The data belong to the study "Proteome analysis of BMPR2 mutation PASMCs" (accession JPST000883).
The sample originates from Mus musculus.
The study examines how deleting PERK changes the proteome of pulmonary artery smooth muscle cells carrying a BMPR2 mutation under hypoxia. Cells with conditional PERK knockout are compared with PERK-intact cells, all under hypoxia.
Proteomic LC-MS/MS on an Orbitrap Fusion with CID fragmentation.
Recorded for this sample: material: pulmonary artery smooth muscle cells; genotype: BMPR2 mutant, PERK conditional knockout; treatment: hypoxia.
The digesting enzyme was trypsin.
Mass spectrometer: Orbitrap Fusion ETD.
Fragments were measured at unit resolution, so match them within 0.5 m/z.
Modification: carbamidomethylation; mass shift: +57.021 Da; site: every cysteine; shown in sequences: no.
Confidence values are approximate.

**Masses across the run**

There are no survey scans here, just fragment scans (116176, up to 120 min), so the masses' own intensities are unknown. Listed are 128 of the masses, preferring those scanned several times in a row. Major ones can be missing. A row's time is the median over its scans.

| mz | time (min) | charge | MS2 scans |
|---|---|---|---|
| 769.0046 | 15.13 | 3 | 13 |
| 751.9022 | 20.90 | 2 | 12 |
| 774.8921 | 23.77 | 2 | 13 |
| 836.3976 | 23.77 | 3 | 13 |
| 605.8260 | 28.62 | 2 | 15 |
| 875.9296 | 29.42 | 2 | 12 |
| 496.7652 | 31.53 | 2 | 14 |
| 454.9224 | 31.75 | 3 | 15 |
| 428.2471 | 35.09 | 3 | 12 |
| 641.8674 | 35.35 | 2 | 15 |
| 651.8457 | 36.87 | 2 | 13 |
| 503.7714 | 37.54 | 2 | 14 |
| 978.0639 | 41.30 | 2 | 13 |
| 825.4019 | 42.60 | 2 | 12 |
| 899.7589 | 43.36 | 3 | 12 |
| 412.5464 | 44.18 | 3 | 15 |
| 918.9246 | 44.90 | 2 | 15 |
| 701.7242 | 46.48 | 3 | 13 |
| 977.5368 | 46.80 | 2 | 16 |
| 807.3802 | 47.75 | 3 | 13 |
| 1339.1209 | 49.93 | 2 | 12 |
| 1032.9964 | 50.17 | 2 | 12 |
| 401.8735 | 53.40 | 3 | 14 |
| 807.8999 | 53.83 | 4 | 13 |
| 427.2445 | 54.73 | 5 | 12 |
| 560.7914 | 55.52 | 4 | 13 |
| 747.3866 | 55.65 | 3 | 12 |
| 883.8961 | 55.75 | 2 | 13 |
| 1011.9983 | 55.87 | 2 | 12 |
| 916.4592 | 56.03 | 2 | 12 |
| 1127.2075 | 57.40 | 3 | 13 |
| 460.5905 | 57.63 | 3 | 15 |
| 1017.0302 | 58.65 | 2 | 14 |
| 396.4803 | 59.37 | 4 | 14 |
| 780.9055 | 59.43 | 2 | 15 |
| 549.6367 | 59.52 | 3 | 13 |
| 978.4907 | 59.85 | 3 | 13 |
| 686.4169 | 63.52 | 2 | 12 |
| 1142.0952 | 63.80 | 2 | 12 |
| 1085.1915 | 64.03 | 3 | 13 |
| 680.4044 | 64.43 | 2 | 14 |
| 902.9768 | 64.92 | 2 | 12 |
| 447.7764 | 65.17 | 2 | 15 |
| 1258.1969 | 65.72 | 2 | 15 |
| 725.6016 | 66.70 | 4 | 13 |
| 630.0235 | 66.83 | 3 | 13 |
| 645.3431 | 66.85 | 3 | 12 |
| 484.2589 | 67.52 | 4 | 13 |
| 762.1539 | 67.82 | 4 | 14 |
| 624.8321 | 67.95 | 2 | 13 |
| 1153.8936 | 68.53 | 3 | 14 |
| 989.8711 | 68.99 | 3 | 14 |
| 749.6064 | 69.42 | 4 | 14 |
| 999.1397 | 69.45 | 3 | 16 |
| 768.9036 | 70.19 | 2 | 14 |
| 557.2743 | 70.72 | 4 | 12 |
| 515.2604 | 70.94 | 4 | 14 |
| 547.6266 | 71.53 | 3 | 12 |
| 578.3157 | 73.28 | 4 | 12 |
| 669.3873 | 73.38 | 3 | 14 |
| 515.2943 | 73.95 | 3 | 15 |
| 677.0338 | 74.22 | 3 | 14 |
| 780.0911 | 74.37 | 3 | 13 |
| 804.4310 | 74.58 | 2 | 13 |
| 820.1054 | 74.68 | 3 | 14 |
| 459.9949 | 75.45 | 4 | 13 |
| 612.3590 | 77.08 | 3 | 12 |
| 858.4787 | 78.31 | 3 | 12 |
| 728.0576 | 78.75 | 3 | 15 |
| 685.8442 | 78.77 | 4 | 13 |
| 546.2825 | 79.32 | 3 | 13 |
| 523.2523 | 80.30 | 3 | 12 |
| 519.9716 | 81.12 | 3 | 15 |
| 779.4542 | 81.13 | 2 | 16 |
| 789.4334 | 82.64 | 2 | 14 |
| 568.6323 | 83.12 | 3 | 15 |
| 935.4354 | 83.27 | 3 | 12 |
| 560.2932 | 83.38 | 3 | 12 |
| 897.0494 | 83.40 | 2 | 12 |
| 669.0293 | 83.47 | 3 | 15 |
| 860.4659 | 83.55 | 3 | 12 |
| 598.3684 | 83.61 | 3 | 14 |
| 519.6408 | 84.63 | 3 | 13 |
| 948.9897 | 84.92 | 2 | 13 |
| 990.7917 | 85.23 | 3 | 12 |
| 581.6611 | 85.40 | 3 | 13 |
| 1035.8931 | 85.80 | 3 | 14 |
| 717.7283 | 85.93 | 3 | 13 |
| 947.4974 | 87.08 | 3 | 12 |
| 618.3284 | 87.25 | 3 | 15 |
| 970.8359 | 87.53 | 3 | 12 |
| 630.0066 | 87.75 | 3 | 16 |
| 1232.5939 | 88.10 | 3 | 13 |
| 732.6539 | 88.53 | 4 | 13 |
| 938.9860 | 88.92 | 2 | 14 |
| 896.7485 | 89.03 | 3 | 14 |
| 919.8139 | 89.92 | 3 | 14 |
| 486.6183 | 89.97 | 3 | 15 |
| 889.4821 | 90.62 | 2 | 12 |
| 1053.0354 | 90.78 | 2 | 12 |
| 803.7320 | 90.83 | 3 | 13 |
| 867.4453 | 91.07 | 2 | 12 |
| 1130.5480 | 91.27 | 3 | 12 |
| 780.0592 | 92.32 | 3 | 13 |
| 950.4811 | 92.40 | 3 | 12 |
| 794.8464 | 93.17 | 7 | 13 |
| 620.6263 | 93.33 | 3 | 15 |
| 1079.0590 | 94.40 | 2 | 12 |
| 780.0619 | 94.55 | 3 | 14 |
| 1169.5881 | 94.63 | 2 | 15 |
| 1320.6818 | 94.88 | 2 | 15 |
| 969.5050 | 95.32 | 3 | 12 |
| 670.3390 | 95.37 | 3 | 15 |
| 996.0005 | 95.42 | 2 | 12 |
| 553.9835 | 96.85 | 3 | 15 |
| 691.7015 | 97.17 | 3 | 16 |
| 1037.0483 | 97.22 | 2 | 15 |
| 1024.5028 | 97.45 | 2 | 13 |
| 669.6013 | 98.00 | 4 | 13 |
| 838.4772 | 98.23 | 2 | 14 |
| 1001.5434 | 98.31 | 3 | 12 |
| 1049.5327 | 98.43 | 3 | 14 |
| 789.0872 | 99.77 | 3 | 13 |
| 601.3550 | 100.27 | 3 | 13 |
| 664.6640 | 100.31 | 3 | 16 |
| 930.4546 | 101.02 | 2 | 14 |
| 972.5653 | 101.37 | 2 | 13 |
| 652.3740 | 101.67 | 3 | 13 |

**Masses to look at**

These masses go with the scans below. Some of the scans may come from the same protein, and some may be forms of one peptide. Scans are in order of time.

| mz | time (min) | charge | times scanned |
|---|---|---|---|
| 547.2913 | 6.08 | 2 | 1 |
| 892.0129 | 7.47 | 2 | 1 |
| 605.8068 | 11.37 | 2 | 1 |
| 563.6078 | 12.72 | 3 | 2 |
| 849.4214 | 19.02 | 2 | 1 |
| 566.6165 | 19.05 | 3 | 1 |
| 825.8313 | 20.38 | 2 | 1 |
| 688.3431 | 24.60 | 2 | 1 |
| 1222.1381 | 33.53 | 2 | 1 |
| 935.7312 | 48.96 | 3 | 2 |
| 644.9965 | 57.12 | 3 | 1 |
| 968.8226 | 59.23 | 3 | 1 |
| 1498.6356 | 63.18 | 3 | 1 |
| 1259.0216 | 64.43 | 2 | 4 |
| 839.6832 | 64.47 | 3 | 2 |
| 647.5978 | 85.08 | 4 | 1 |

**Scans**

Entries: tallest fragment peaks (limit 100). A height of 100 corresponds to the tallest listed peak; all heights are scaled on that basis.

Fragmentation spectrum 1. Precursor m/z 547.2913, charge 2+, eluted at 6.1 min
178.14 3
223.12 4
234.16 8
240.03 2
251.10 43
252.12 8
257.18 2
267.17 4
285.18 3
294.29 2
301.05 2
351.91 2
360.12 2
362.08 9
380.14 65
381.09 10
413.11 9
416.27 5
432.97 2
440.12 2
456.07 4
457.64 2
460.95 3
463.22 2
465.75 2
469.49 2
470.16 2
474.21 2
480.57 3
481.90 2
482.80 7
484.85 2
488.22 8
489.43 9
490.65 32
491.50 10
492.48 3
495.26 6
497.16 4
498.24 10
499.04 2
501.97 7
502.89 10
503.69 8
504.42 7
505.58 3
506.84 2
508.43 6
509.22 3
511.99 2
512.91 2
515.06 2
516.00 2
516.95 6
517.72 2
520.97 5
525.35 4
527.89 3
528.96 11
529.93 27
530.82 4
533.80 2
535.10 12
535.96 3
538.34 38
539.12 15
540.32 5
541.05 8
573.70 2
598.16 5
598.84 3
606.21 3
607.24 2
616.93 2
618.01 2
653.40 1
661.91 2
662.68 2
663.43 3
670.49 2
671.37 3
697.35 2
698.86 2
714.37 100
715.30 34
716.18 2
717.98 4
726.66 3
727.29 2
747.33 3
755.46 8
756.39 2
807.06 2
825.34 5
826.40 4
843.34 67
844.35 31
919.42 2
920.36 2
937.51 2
Sequence: LHEPEKNAR (high)
From: Tyrosine-protein phosphatase non-receptor type substrate 1 (Sirpa, P97797)
Interpreted peaks: 714.37 y_6; 843.34 y_7; 380.14 b_3; 251.10 b_2; 538.34 precursor-H2O++; 715.30 y_6 isotope; 490.65 y_8++; 844.35 y_7 isotope; 381.09 b_3 isotope; 362.08 b_3-H2O; 488.22 y_4; 825.34 y_7-H2O; 223.12 a_2; 606.21 b_5

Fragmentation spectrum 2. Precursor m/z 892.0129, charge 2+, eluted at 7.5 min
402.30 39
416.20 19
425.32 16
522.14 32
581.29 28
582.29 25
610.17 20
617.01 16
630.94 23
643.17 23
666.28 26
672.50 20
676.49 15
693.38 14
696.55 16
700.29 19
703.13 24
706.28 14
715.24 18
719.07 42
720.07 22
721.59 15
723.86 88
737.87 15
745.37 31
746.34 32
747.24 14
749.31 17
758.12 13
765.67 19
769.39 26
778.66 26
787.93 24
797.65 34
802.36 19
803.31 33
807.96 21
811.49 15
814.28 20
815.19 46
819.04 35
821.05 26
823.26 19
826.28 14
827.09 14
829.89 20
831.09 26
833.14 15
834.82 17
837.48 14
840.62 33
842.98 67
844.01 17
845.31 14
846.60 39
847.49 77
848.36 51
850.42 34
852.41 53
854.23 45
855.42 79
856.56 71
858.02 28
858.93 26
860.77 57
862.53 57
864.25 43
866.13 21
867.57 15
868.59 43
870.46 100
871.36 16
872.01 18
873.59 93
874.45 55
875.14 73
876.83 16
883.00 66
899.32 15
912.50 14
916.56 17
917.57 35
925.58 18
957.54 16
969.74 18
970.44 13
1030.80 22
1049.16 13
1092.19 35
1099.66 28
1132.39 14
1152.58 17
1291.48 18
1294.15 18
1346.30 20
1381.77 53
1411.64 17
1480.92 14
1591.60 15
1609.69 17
Sequence: RPTSIKTEGKPADVKR (fairly high)
From: Microtubule-associated protein 4 (Map4, P27546)
Interpreted peaks: 870.46 y_8; 883.00 precursor-H2O++; 1381.77 b_13; 402.30 y_3; 666.28 b_6-NH3; 765.67 y_14++; 425.32 b_4-NH3; 871.36 y_8 isotope; 1480.92 b_14; 970.44 b_9

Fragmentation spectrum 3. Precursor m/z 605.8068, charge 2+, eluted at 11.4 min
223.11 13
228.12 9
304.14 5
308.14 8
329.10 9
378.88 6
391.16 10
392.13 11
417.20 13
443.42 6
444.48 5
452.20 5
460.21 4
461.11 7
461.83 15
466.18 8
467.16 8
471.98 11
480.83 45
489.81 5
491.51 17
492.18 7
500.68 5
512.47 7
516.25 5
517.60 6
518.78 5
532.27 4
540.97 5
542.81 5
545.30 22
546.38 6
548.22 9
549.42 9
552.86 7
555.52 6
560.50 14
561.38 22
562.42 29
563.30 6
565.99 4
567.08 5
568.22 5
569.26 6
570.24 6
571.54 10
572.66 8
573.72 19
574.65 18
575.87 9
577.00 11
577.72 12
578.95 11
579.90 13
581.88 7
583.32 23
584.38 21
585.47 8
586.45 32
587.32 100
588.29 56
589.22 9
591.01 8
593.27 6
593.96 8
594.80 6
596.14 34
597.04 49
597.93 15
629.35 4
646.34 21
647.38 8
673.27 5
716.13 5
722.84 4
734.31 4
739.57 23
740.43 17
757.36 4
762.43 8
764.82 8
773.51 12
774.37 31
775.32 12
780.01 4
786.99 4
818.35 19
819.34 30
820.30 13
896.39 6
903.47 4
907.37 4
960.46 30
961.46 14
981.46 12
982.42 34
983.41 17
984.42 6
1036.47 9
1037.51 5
Sequence: SYGEQTKIER (high)
From: Insulin-like growth factor-binding protein 5 (Igfbp5, Q07079)
Interpreted peaks: 597.04 precursor-H2O++; 480.83 y_8++; 774.37 y_6; 960.46 y_8; 562.42 y_9++; 545.30 y_4; 646.34 y_5; 961.46 y_8 isotope; 417.20 y_3; 223.11 a_2; 775.32 y_6 isotope; 1036.47 b_9; 548.22 b_5-NH3; 647.38 y_5 isotope; 308.14 b_3; 546.38 y_4 isotope; 1037.51 b_9 isotope; 304.14 y_2; 757.36 y_6-NH3; 903.47 y_7; 629.35 y_5-NH3; 907.37 b_8

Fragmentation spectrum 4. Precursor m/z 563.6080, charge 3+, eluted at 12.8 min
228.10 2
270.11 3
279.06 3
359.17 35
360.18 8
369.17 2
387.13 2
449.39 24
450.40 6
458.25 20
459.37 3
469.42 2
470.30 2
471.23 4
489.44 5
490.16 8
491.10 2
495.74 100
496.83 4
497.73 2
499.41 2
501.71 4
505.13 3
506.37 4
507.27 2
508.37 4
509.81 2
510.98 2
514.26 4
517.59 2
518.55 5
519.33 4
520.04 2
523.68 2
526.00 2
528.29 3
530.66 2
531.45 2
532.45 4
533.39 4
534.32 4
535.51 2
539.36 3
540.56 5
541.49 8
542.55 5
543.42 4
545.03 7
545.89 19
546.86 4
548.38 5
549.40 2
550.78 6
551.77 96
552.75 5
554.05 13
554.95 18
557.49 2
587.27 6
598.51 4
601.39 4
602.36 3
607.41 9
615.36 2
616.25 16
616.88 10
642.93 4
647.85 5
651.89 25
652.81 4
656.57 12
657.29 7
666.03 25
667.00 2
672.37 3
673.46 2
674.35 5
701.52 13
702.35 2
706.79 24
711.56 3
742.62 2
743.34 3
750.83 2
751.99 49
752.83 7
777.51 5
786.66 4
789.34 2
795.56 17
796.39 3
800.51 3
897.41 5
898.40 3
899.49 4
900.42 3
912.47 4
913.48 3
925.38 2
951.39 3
Sequence: VSTVTTHSSDSEVPSR (high)
From: Clusterin (Clu, Q06890)
Interpreted peaks: 495.74 y_14-H2O+++; 551.77 b_11++; 751.99 y_14++; 359.17 y_3; 666.03 b_13++; 651.89 y_12++; 458.25 y_4; 795.56 y_15++; 616.25 b_12++; 701.52 y_13++; 607.41 b_12-H2O++; 360.18 y_3 isotope; 587.27 y_5; 674.35 y_6; 459.37 y_4 isotope; 789.34 y_7

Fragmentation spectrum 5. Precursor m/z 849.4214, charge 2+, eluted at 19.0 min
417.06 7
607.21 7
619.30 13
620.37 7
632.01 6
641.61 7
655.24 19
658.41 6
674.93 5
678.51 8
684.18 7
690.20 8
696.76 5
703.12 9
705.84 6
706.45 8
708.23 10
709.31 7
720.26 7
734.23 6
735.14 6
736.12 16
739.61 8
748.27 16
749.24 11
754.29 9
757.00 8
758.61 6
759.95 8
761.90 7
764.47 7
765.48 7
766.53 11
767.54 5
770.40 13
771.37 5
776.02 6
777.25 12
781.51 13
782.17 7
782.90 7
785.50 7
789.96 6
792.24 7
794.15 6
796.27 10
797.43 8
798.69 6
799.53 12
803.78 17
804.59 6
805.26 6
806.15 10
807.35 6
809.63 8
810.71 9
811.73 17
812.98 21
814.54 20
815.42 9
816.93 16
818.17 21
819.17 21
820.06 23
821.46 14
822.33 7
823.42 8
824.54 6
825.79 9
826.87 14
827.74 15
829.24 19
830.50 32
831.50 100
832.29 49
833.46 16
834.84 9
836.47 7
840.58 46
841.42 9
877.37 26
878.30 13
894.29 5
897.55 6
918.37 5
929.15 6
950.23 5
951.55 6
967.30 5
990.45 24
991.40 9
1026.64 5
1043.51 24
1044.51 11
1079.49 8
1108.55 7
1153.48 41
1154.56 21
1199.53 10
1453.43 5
Sequence: TGEEKYIEESAASKR (high)
From: Mitochondrial proton/calcium exchanger protein (Letm1, Q9Z2I0)
Interpreted peaks: 840.58 precursor-H2O++; 1153.48 y_10; 877.37 y_8; 990.45 y_9; 1154.56 y_10 isotope; 748.27 y_7; 821.46 b_7; 619.30 y_6; 878.30 y_8 isotope; 770.40 y_13++; 708.23 b_6; 991.40 y_9 isotope; 690.20 b_6-H2O; 1079.49 b_9; 417.06 b_4; 822.33 b_7 isotope; 705.84 y_12++

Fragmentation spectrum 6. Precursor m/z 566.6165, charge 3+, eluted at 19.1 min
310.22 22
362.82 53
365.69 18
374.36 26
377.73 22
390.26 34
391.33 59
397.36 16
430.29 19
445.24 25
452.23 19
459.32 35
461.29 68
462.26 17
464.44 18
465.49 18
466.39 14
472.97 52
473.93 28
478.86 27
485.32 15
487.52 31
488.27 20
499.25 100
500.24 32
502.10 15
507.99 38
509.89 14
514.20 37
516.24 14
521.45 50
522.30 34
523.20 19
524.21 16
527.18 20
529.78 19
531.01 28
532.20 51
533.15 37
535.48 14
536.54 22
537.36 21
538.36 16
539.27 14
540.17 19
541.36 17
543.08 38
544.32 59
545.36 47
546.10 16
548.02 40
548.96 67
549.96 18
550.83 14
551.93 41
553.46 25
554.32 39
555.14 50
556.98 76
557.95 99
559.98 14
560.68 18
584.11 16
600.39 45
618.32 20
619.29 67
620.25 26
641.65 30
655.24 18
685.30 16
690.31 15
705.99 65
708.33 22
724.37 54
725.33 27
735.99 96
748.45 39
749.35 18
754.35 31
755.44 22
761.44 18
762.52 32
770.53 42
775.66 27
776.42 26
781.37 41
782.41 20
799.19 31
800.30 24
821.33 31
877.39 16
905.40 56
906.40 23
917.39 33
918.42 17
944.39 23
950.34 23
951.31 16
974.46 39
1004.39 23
The same neutral mass as scan 5, in a different charge state and at about the same time. The peaks in common include scan 5's b_6, b_7, y_7, y_8, y_12++ and y_13++.
Sequence: TGEEKYIEESAASKR (high)
From: Mitochondrial proton/calcium exchanger protein (Letm1, Q9Z2I0)
Interpreted peaks: 461.29 y_4; 619.29 y_6 or b_11++; 705.99 y_12++; 532.20 y_5; 770.53 y_13++; 748.45 y_7; 390.26 y_3; 762.52 b_14++; 799.19 y_14++; 821.33 b_7; 641.65 y_11++; 950.34 b_8; 708.33 b_6; 540.17 b_9++; 749.35 y_7 isotope; 462.26 y_4 isotope; 584.11 b_10++; 877.39 y_8; 951.31 b_8 isotope

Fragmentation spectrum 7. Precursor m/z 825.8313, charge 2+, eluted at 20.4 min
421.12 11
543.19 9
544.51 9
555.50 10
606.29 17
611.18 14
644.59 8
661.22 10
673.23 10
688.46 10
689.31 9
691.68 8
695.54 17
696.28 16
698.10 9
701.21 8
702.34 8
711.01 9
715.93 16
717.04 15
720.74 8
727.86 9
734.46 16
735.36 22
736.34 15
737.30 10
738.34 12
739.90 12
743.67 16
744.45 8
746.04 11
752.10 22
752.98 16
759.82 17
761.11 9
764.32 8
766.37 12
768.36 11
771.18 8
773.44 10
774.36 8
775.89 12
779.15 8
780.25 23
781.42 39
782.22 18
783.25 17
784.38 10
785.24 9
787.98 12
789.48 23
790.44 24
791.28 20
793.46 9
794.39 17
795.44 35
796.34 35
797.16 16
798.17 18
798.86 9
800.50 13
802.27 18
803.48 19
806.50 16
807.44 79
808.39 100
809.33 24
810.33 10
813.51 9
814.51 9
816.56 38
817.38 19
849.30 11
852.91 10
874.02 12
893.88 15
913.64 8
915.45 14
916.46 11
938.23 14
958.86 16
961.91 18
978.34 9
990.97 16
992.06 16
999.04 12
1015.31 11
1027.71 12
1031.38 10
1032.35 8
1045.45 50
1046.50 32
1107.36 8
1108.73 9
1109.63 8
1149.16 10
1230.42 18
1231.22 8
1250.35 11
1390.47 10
Sequence: STPDTGNENEGQCLE (fairly high)
From: Tumor necrosis factor receptor superfamily member 6 (Fas, P25446)
Interpreted peaks: 1045.45 b_10; 816.56 precursor-H2O++; 1046.50 b_10 isotope; 735.36 y_6; 802.27 b_8; 1230.42 b_12; 606.29 y_5; 1250.35 y_11; 421.12 y_3; 849.30 y_7; 673.23 b_7; 1390.47 b_13; 978.34 y_8; 1231.22 b_12 isotope

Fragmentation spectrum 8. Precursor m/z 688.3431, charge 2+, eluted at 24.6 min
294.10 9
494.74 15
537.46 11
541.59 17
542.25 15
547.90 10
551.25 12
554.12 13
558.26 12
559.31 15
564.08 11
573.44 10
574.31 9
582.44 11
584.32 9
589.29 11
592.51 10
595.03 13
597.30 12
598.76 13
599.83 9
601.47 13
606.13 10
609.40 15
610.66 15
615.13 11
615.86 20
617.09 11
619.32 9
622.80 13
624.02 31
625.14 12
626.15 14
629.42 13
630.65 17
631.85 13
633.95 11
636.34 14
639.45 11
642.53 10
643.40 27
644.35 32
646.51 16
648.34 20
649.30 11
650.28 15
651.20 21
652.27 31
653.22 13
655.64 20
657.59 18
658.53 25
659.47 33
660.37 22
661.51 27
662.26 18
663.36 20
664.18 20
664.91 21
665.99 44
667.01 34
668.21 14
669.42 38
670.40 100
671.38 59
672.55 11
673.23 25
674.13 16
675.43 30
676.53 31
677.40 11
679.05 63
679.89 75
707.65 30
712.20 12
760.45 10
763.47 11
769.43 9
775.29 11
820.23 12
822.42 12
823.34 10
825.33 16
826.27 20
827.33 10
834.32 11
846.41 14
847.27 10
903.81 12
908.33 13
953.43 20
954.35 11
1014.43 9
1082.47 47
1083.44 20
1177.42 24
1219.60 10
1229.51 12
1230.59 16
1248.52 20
Sequence: RHMEASLQEFK (high)
From: Insulin-like growth factor-binding protein 5 (Igfbp5, Q07079)
Interpreted peaks: 679.05 precursor-H2O++; 1082.47 y_9 or b_9; 953.43 b_8; 825.33 b_7; 554.12 b_4; 712.20 b_6; 551.25 y_4; 822.42 y_7; 1229.51 b_10; 954.35 b_8 isotope; 1219.60 y_10; 294.10 y_2 or b_2

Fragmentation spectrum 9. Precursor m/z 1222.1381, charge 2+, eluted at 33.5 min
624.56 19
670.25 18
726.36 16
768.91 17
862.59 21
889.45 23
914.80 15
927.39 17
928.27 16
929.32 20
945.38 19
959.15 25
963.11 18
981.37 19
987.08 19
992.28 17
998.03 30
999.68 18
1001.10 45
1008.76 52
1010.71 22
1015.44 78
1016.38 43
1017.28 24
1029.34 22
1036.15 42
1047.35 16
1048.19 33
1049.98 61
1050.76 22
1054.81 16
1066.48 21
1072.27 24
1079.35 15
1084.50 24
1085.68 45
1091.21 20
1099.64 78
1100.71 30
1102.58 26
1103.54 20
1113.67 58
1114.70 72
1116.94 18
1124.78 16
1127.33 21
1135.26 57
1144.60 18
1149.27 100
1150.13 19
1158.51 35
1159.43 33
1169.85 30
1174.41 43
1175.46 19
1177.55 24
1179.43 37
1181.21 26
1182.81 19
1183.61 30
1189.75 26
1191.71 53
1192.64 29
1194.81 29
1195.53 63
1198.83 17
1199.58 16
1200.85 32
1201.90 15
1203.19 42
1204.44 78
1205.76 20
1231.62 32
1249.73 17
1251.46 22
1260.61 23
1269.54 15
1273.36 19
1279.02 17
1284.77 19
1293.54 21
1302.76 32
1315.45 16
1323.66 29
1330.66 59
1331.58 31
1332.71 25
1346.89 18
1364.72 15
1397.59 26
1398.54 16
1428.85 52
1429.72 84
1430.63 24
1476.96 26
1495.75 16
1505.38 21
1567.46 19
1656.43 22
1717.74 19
Sequence: VSTVTTHSSDSEVPSRVTEVVVK (high)
From: Clusterin (Clu, Q06890)
Interpreted peaks: 1149.27 b_22++; 1015.44 b_10; 1099.64 b_21++; 1049.98 b_20++; 1330.66 b_13; 1113.67 y_10; 1428.85 y_13; 1016.38 b_10 isotope; 1231.62 b_12; 1331.58 b_13 isotope; 1102.58 b_11; 1084.50 b_11-H2O; 1103.54 b_11 isotope; 726.36 b_7

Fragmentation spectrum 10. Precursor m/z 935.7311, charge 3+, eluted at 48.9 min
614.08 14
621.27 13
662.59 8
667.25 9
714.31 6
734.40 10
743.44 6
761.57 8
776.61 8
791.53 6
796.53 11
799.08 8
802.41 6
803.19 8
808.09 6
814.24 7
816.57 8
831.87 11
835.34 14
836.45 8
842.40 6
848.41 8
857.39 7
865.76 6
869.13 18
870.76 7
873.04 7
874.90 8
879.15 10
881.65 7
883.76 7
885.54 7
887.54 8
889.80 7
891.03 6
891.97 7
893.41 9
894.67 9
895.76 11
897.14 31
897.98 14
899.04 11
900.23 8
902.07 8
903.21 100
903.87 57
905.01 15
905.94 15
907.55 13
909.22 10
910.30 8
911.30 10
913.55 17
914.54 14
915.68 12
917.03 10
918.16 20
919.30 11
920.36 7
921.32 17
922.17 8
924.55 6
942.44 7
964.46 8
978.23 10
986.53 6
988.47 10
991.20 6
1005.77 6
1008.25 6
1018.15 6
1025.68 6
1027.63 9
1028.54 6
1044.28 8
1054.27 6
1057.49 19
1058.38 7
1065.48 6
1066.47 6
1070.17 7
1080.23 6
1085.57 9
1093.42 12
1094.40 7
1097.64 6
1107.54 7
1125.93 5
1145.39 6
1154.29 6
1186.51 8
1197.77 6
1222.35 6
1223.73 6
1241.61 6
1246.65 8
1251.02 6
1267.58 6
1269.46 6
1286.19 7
Sequence: SLLSHEFQDET[+79.9663]DTEEETLYSSKH (medium); alternatively SLLSHEFQDETDT[+79.9663]EEETLYSSKH (very low)
From: Carboxypeptidase D (Cpd, O89001)
Interpreted peaks for the first candidate: 903.21 precursor-H3PO4+++; 1057.49 b_9; 921.32 b_15++; 835.34 y_7; 621.27 y_5; 1093.42 y_9 or b_18++; 734.40 y_6; 667.25 b_6; 1085.57 y_18-H3PO4++; 662.59 y_11++; 1186.51 b_10; 1246.65 y_20++; 836.45 y_7 isotope; 964.46 y_8; 1058.38 b_9 isotope; 942.44 b_8; 743.44 b_13-H3PO4++

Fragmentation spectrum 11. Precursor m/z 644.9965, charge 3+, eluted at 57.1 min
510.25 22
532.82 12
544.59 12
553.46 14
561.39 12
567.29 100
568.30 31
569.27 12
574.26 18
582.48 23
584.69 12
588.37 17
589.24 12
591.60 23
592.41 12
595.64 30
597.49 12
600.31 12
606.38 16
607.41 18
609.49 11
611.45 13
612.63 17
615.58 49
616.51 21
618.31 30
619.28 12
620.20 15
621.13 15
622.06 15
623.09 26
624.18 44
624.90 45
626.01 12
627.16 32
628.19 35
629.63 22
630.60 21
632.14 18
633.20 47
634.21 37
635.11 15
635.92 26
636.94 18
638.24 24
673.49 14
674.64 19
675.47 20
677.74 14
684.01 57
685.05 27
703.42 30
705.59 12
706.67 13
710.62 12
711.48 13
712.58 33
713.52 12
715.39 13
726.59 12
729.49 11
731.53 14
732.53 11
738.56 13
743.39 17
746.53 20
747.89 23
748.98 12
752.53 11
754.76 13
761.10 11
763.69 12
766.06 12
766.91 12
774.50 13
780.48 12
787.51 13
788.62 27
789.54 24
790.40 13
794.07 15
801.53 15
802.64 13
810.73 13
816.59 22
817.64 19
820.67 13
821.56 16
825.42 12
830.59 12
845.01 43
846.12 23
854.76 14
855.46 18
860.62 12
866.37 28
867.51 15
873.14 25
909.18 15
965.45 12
Sequence: IMSSYKEITELAGYTAR (fairly high)
From: ATP-binding cassette sub-family D member 2 (Abcd2, Q61285)
Interpreted peaks: 567.29 y_5; 684.01 b_12++; 712.58 b_13++; 568.30 y_5 isotope; 638.24 y_6; 510.25 y_4; 794.07 b_14++

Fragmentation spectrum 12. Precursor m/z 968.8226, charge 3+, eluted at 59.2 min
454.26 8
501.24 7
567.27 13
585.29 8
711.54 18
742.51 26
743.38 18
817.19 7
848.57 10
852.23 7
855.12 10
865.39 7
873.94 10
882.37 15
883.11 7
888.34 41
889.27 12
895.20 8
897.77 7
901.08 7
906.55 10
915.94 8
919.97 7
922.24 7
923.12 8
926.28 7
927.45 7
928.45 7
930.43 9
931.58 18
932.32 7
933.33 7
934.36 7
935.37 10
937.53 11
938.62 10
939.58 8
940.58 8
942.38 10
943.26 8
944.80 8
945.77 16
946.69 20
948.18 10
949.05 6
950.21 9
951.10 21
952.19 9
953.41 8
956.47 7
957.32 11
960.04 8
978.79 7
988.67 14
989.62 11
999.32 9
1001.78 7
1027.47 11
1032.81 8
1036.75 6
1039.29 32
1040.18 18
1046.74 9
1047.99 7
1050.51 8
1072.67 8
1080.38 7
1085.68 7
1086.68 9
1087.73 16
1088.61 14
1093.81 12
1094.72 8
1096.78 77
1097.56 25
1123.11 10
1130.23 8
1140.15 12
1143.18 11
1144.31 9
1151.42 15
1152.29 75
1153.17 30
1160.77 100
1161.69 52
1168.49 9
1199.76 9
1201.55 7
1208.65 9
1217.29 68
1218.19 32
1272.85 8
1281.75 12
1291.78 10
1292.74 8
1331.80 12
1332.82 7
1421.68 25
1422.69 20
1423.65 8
Sequence: EITQIQDTNDINDITYADLNLPKEK (high)
From: a variant or close relative of Tyrosine-protein phosphatase non-receptor type substrate 1 (Sirpa, P97797)
Interpreted peaks: 1160.77 y_20++; 1096.78 y_19++; 1217.29 y_21++; 888.34 y_23+++; 1039.29 y_18++; 931.58 y_16++; 988.67 y_17++; 567.27 b_5-H2O; 1331.80 y_23++; 1027.47 y_9; 1291.78 y_11; 873.94 y_15++; 1032.81 b_18++; 454.26 b_4-H2O; 1292.74 y_11 isotope; 585.29 b_5; 501.24 y_4; 956.47 y_8

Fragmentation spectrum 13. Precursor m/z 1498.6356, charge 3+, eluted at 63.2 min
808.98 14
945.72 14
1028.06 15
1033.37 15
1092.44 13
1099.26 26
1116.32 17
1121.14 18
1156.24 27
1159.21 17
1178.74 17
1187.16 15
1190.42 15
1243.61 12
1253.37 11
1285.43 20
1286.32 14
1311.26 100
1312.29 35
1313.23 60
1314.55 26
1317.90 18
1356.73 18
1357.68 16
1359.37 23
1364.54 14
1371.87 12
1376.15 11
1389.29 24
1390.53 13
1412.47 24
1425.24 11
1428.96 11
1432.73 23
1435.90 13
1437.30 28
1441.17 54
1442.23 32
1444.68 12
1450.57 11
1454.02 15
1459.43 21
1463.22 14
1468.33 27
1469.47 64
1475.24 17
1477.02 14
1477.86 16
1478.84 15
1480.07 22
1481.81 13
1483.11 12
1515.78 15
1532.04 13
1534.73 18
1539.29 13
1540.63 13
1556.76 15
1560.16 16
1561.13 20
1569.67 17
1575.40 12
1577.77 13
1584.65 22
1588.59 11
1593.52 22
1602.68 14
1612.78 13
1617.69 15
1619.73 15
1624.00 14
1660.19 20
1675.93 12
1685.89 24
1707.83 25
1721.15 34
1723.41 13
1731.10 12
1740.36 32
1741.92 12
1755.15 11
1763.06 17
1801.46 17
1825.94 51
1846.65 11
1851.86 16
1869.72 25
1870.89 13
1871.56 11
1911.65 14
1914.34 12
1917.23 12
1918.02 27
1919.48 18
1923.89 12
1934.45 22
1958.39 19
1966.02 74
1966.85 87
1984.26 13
Sequence: ALSMCPPSPLGCELVKEPGCGCCMTCALAEGQSCGVYTER isolated at M+1 (fairly high)
From: Insulin-like growth factor-binding protein 5 (Igfbp5, Q07079)
Interpreted peaks: 1311.26 y_35+++; 1966.02 y_35++; 1469.47 y_13; 1441.17 y_25++; 1156.24 y_10; 1099.26 y_9; 1869.72 b_17; 1285.43 y_11; 1121.14 b_21++; 1801.46 y_16; 1477.02 b_26++; 1286.32 y_11 isotope; 1870.89 b_17 isotope; 1540.63 y_14; 1092.44 b_20++; 1917.23 y_34++; 1253.37 b_12-H2O

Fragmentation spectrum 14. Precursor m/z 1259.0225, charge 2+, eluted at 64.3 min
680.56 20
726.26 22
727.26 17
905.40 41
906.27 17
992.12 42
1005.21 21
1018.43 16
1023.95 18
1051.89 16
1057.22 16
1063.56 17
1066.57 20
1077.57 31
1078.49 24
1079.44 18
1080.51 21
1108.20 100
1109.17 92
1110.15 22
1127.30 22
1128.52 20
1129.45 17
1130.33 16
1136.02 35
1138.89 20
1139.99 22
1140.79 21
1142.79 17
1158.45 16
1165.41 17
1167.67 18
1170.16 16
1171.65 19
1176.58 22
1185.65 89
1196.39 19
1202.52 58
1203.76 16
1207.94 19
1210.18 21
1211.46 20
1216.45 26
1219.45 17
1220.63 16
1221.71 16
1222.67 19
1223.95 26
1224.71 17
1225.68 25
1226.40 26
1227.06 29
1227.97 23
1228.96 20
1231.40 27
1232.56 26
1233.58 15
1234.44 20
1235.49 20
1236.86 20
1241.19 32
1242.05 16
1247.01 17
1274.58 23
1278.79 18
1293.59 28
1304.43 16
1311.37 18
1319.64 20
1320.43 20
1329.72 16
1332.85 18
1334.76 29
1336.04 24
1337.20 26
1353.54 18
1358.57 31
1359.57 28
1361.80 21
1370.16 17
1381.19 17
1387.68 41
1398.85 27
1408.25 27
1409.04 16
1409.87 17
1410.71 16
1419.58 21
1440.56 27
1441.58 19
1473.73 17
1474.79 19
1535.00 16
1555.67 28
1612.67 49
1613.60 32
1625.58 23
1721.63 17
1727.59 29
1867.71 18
Sequence: LPGMEYVDGDFQCHAFDSSNVE (high)
From: Insulin-like growth factor-binding protein 5 (Igfbp5, Q07079)
Interpreted peaks: 1185.65 b_21++; 1202.52 y_21++; 1612.67 y_14; 992.12 b_17++; 905.40 b_8; 1136.02 b_20++; 1613.60 y_14 isotope; 1077.57 b_10; 1727.59 y_15; 1555.67 y_13; 1293.59 y_11; 1440.56 y_12; 1078.49 b_10 isotope; 1441.58 y_12 isotope; 906.27 b_8 isotope; 1165.41 y_10

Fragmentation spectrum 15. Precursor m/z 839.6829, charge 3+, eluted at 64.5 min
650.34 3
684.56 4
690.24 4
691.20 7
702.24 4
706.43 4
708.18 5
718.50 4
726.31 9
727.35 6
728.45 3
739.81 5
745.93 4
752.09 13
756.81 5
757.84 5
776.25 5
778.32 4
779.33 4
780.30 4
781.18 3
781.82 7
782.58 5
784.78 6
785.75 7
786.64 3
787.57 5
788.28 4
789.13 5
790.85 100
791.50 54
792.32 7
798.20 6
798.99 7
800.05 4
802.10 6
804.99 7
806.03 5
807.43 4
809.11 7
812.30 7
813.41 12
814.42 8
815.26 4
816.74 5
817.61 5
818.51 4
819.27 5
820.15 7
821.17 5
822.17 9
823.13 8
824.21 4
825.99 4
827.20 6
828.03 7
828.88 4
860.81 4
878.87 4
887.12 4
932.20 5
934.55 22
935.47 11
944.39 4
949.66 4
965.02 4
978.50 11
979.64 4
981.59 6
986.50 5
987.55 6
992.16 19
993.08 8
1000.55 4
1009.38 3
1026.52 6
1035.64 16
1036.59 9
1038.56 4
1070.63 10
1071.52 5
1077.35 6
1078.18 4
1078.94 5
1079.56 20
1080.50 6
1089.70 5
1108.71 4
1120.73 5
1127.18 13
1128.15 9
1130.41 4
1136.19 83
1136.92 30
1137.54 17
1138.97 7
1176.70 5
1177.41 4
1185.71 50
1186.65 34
Same neutral mass as scan 14, in a different charge state and at about the same time. Shared peaks include that scan's b_17++, b_20++ and b_21++.
Sequence: LPGMEYVDGDFQCHAFDSSNVE (high)
From: Insulin-like growth factor-binding protein 5 (Igfbp5, Q07079)
Interpreted peaks: 1136.19 b_20++; 1185.71 b_21++; 934.55 b_16++; 992.16 b_17++; 1035.64 b_18++; 1127.18 b_20-H2O++; 650.34 y_6

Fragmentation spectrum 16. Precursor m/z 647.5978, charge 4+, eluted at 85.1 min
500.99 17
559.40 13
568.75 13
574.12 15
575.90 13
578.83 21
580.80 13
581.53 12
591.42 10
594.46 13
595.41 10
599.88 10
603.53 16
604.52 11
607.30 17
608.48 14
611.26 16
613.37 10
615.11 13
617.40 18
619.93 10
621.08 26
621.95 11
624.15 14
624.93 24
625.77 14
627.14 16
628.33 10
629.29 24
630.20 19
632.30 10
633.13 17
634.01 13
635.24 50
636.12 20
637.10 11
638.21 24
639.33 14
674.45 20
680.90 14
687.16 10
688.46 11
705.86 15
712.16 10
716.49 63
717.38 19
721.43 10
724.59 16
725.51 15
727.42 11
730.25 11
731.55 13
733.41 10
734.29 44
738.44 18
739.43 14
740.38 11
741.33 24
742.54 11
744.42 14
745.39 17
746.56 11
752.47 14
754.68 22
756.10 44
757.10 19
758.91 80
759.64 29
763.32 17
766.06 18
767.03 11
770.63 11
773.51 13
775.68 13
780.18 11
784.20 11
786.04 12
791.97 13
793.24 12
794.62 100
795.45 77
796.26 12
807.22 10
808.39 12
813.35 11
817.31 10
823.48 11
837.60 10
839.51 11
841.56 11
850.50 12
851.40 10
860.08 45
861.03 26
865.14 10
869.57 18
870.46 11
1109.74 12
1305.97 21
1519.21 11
Sequence: VQVLTAGSLMGVGDMISQQLVERR (fairly high)
From: Mitochondrial inner membrane protein Mpv17 (Mpv17, P19258)
Interpreted peaks: 794.62 y_14++; 716.49 y_12++; 860.08 y_15++; 578.83 b_12++; 869.57 b_9; 766.06 y_13++; 738.44 b_8-H2O; 607.30 b_13++; 559.40 y_4; 870.46 b_9 isotope

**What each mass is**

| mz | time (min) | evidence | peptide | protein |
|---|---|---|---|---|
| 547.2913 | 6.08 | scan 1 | LHEPEKNAR | Sirpa |
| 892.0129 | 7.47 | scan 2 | RPTSIKTEGKPADVKR | Map4 |
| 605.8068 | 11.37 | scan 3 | SYGEQTKIER | Igfbp5 |
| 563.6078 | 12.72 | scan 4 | VSTVTTHSSDSEVPSR | Clu |
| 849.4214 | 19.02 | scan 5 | TGEEKYIEESAASKR | Letm1 |
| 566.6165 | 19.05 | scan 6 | TGEEKYIEESAASKR | Letm1 |
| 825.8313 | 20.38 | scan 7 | STPDTGNENEGQCLE | Fas |
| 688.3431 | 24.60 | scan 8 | RHMEASLQEFK | Igfbp5 |
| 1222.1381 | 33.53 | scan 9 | VSTVTTHSSDSEVPSRVTEVVVK | Clu |
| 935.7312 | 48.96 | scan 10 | SLLSHEFQDET[+79.9663]DTEEETLYSSKH (site uncertain) | Cpd |
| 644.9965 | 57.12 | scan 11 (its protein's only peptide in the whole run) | IMSSYKEITELAGYTAR | Abcd2 (rests on one peptide) |
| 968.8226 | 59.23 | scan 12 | EITQIQDTNDINDITYADLNLPKEK | a variant or close relative of Sirpa |
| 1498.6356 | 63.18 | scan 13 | ALSMCPPSPLGCELVKEPGCGCCMTCALAEGQSCGVYTER isolated at M+1 | Igfbp5 |
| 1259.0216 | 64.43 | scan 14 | LPGMEYVDGDFQCHAFDSSNVE | Igfbp5 |
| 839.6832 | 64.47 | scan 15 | LPGMEYVDGDFQCHAFDSSNVE | Igfbp5 |
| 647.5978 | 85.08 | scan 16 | VQVLTAGSLMGVGDMISQQLVERR | Mpv17 |

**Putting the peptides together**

- Scans 1 and 12: 2 peptides of Tyrosine-protein phosphatase non-receptor type substrate 1 (Sirpa, P97797) or of its close relatives.
- Scans 3, 8, 13, 14 and 15: 4 peptides of Insulin-like growth factor-binding protein 5 (Igfbp5, Q07079). These scans cover residues 33-72, 104-113, 193-203 and 250-271 of its 271 residues.
- Scans 4 and 9: 2 peptides of Clusterin (Clu, Q06890). These scans cover residues 385-407 of its 448 residues.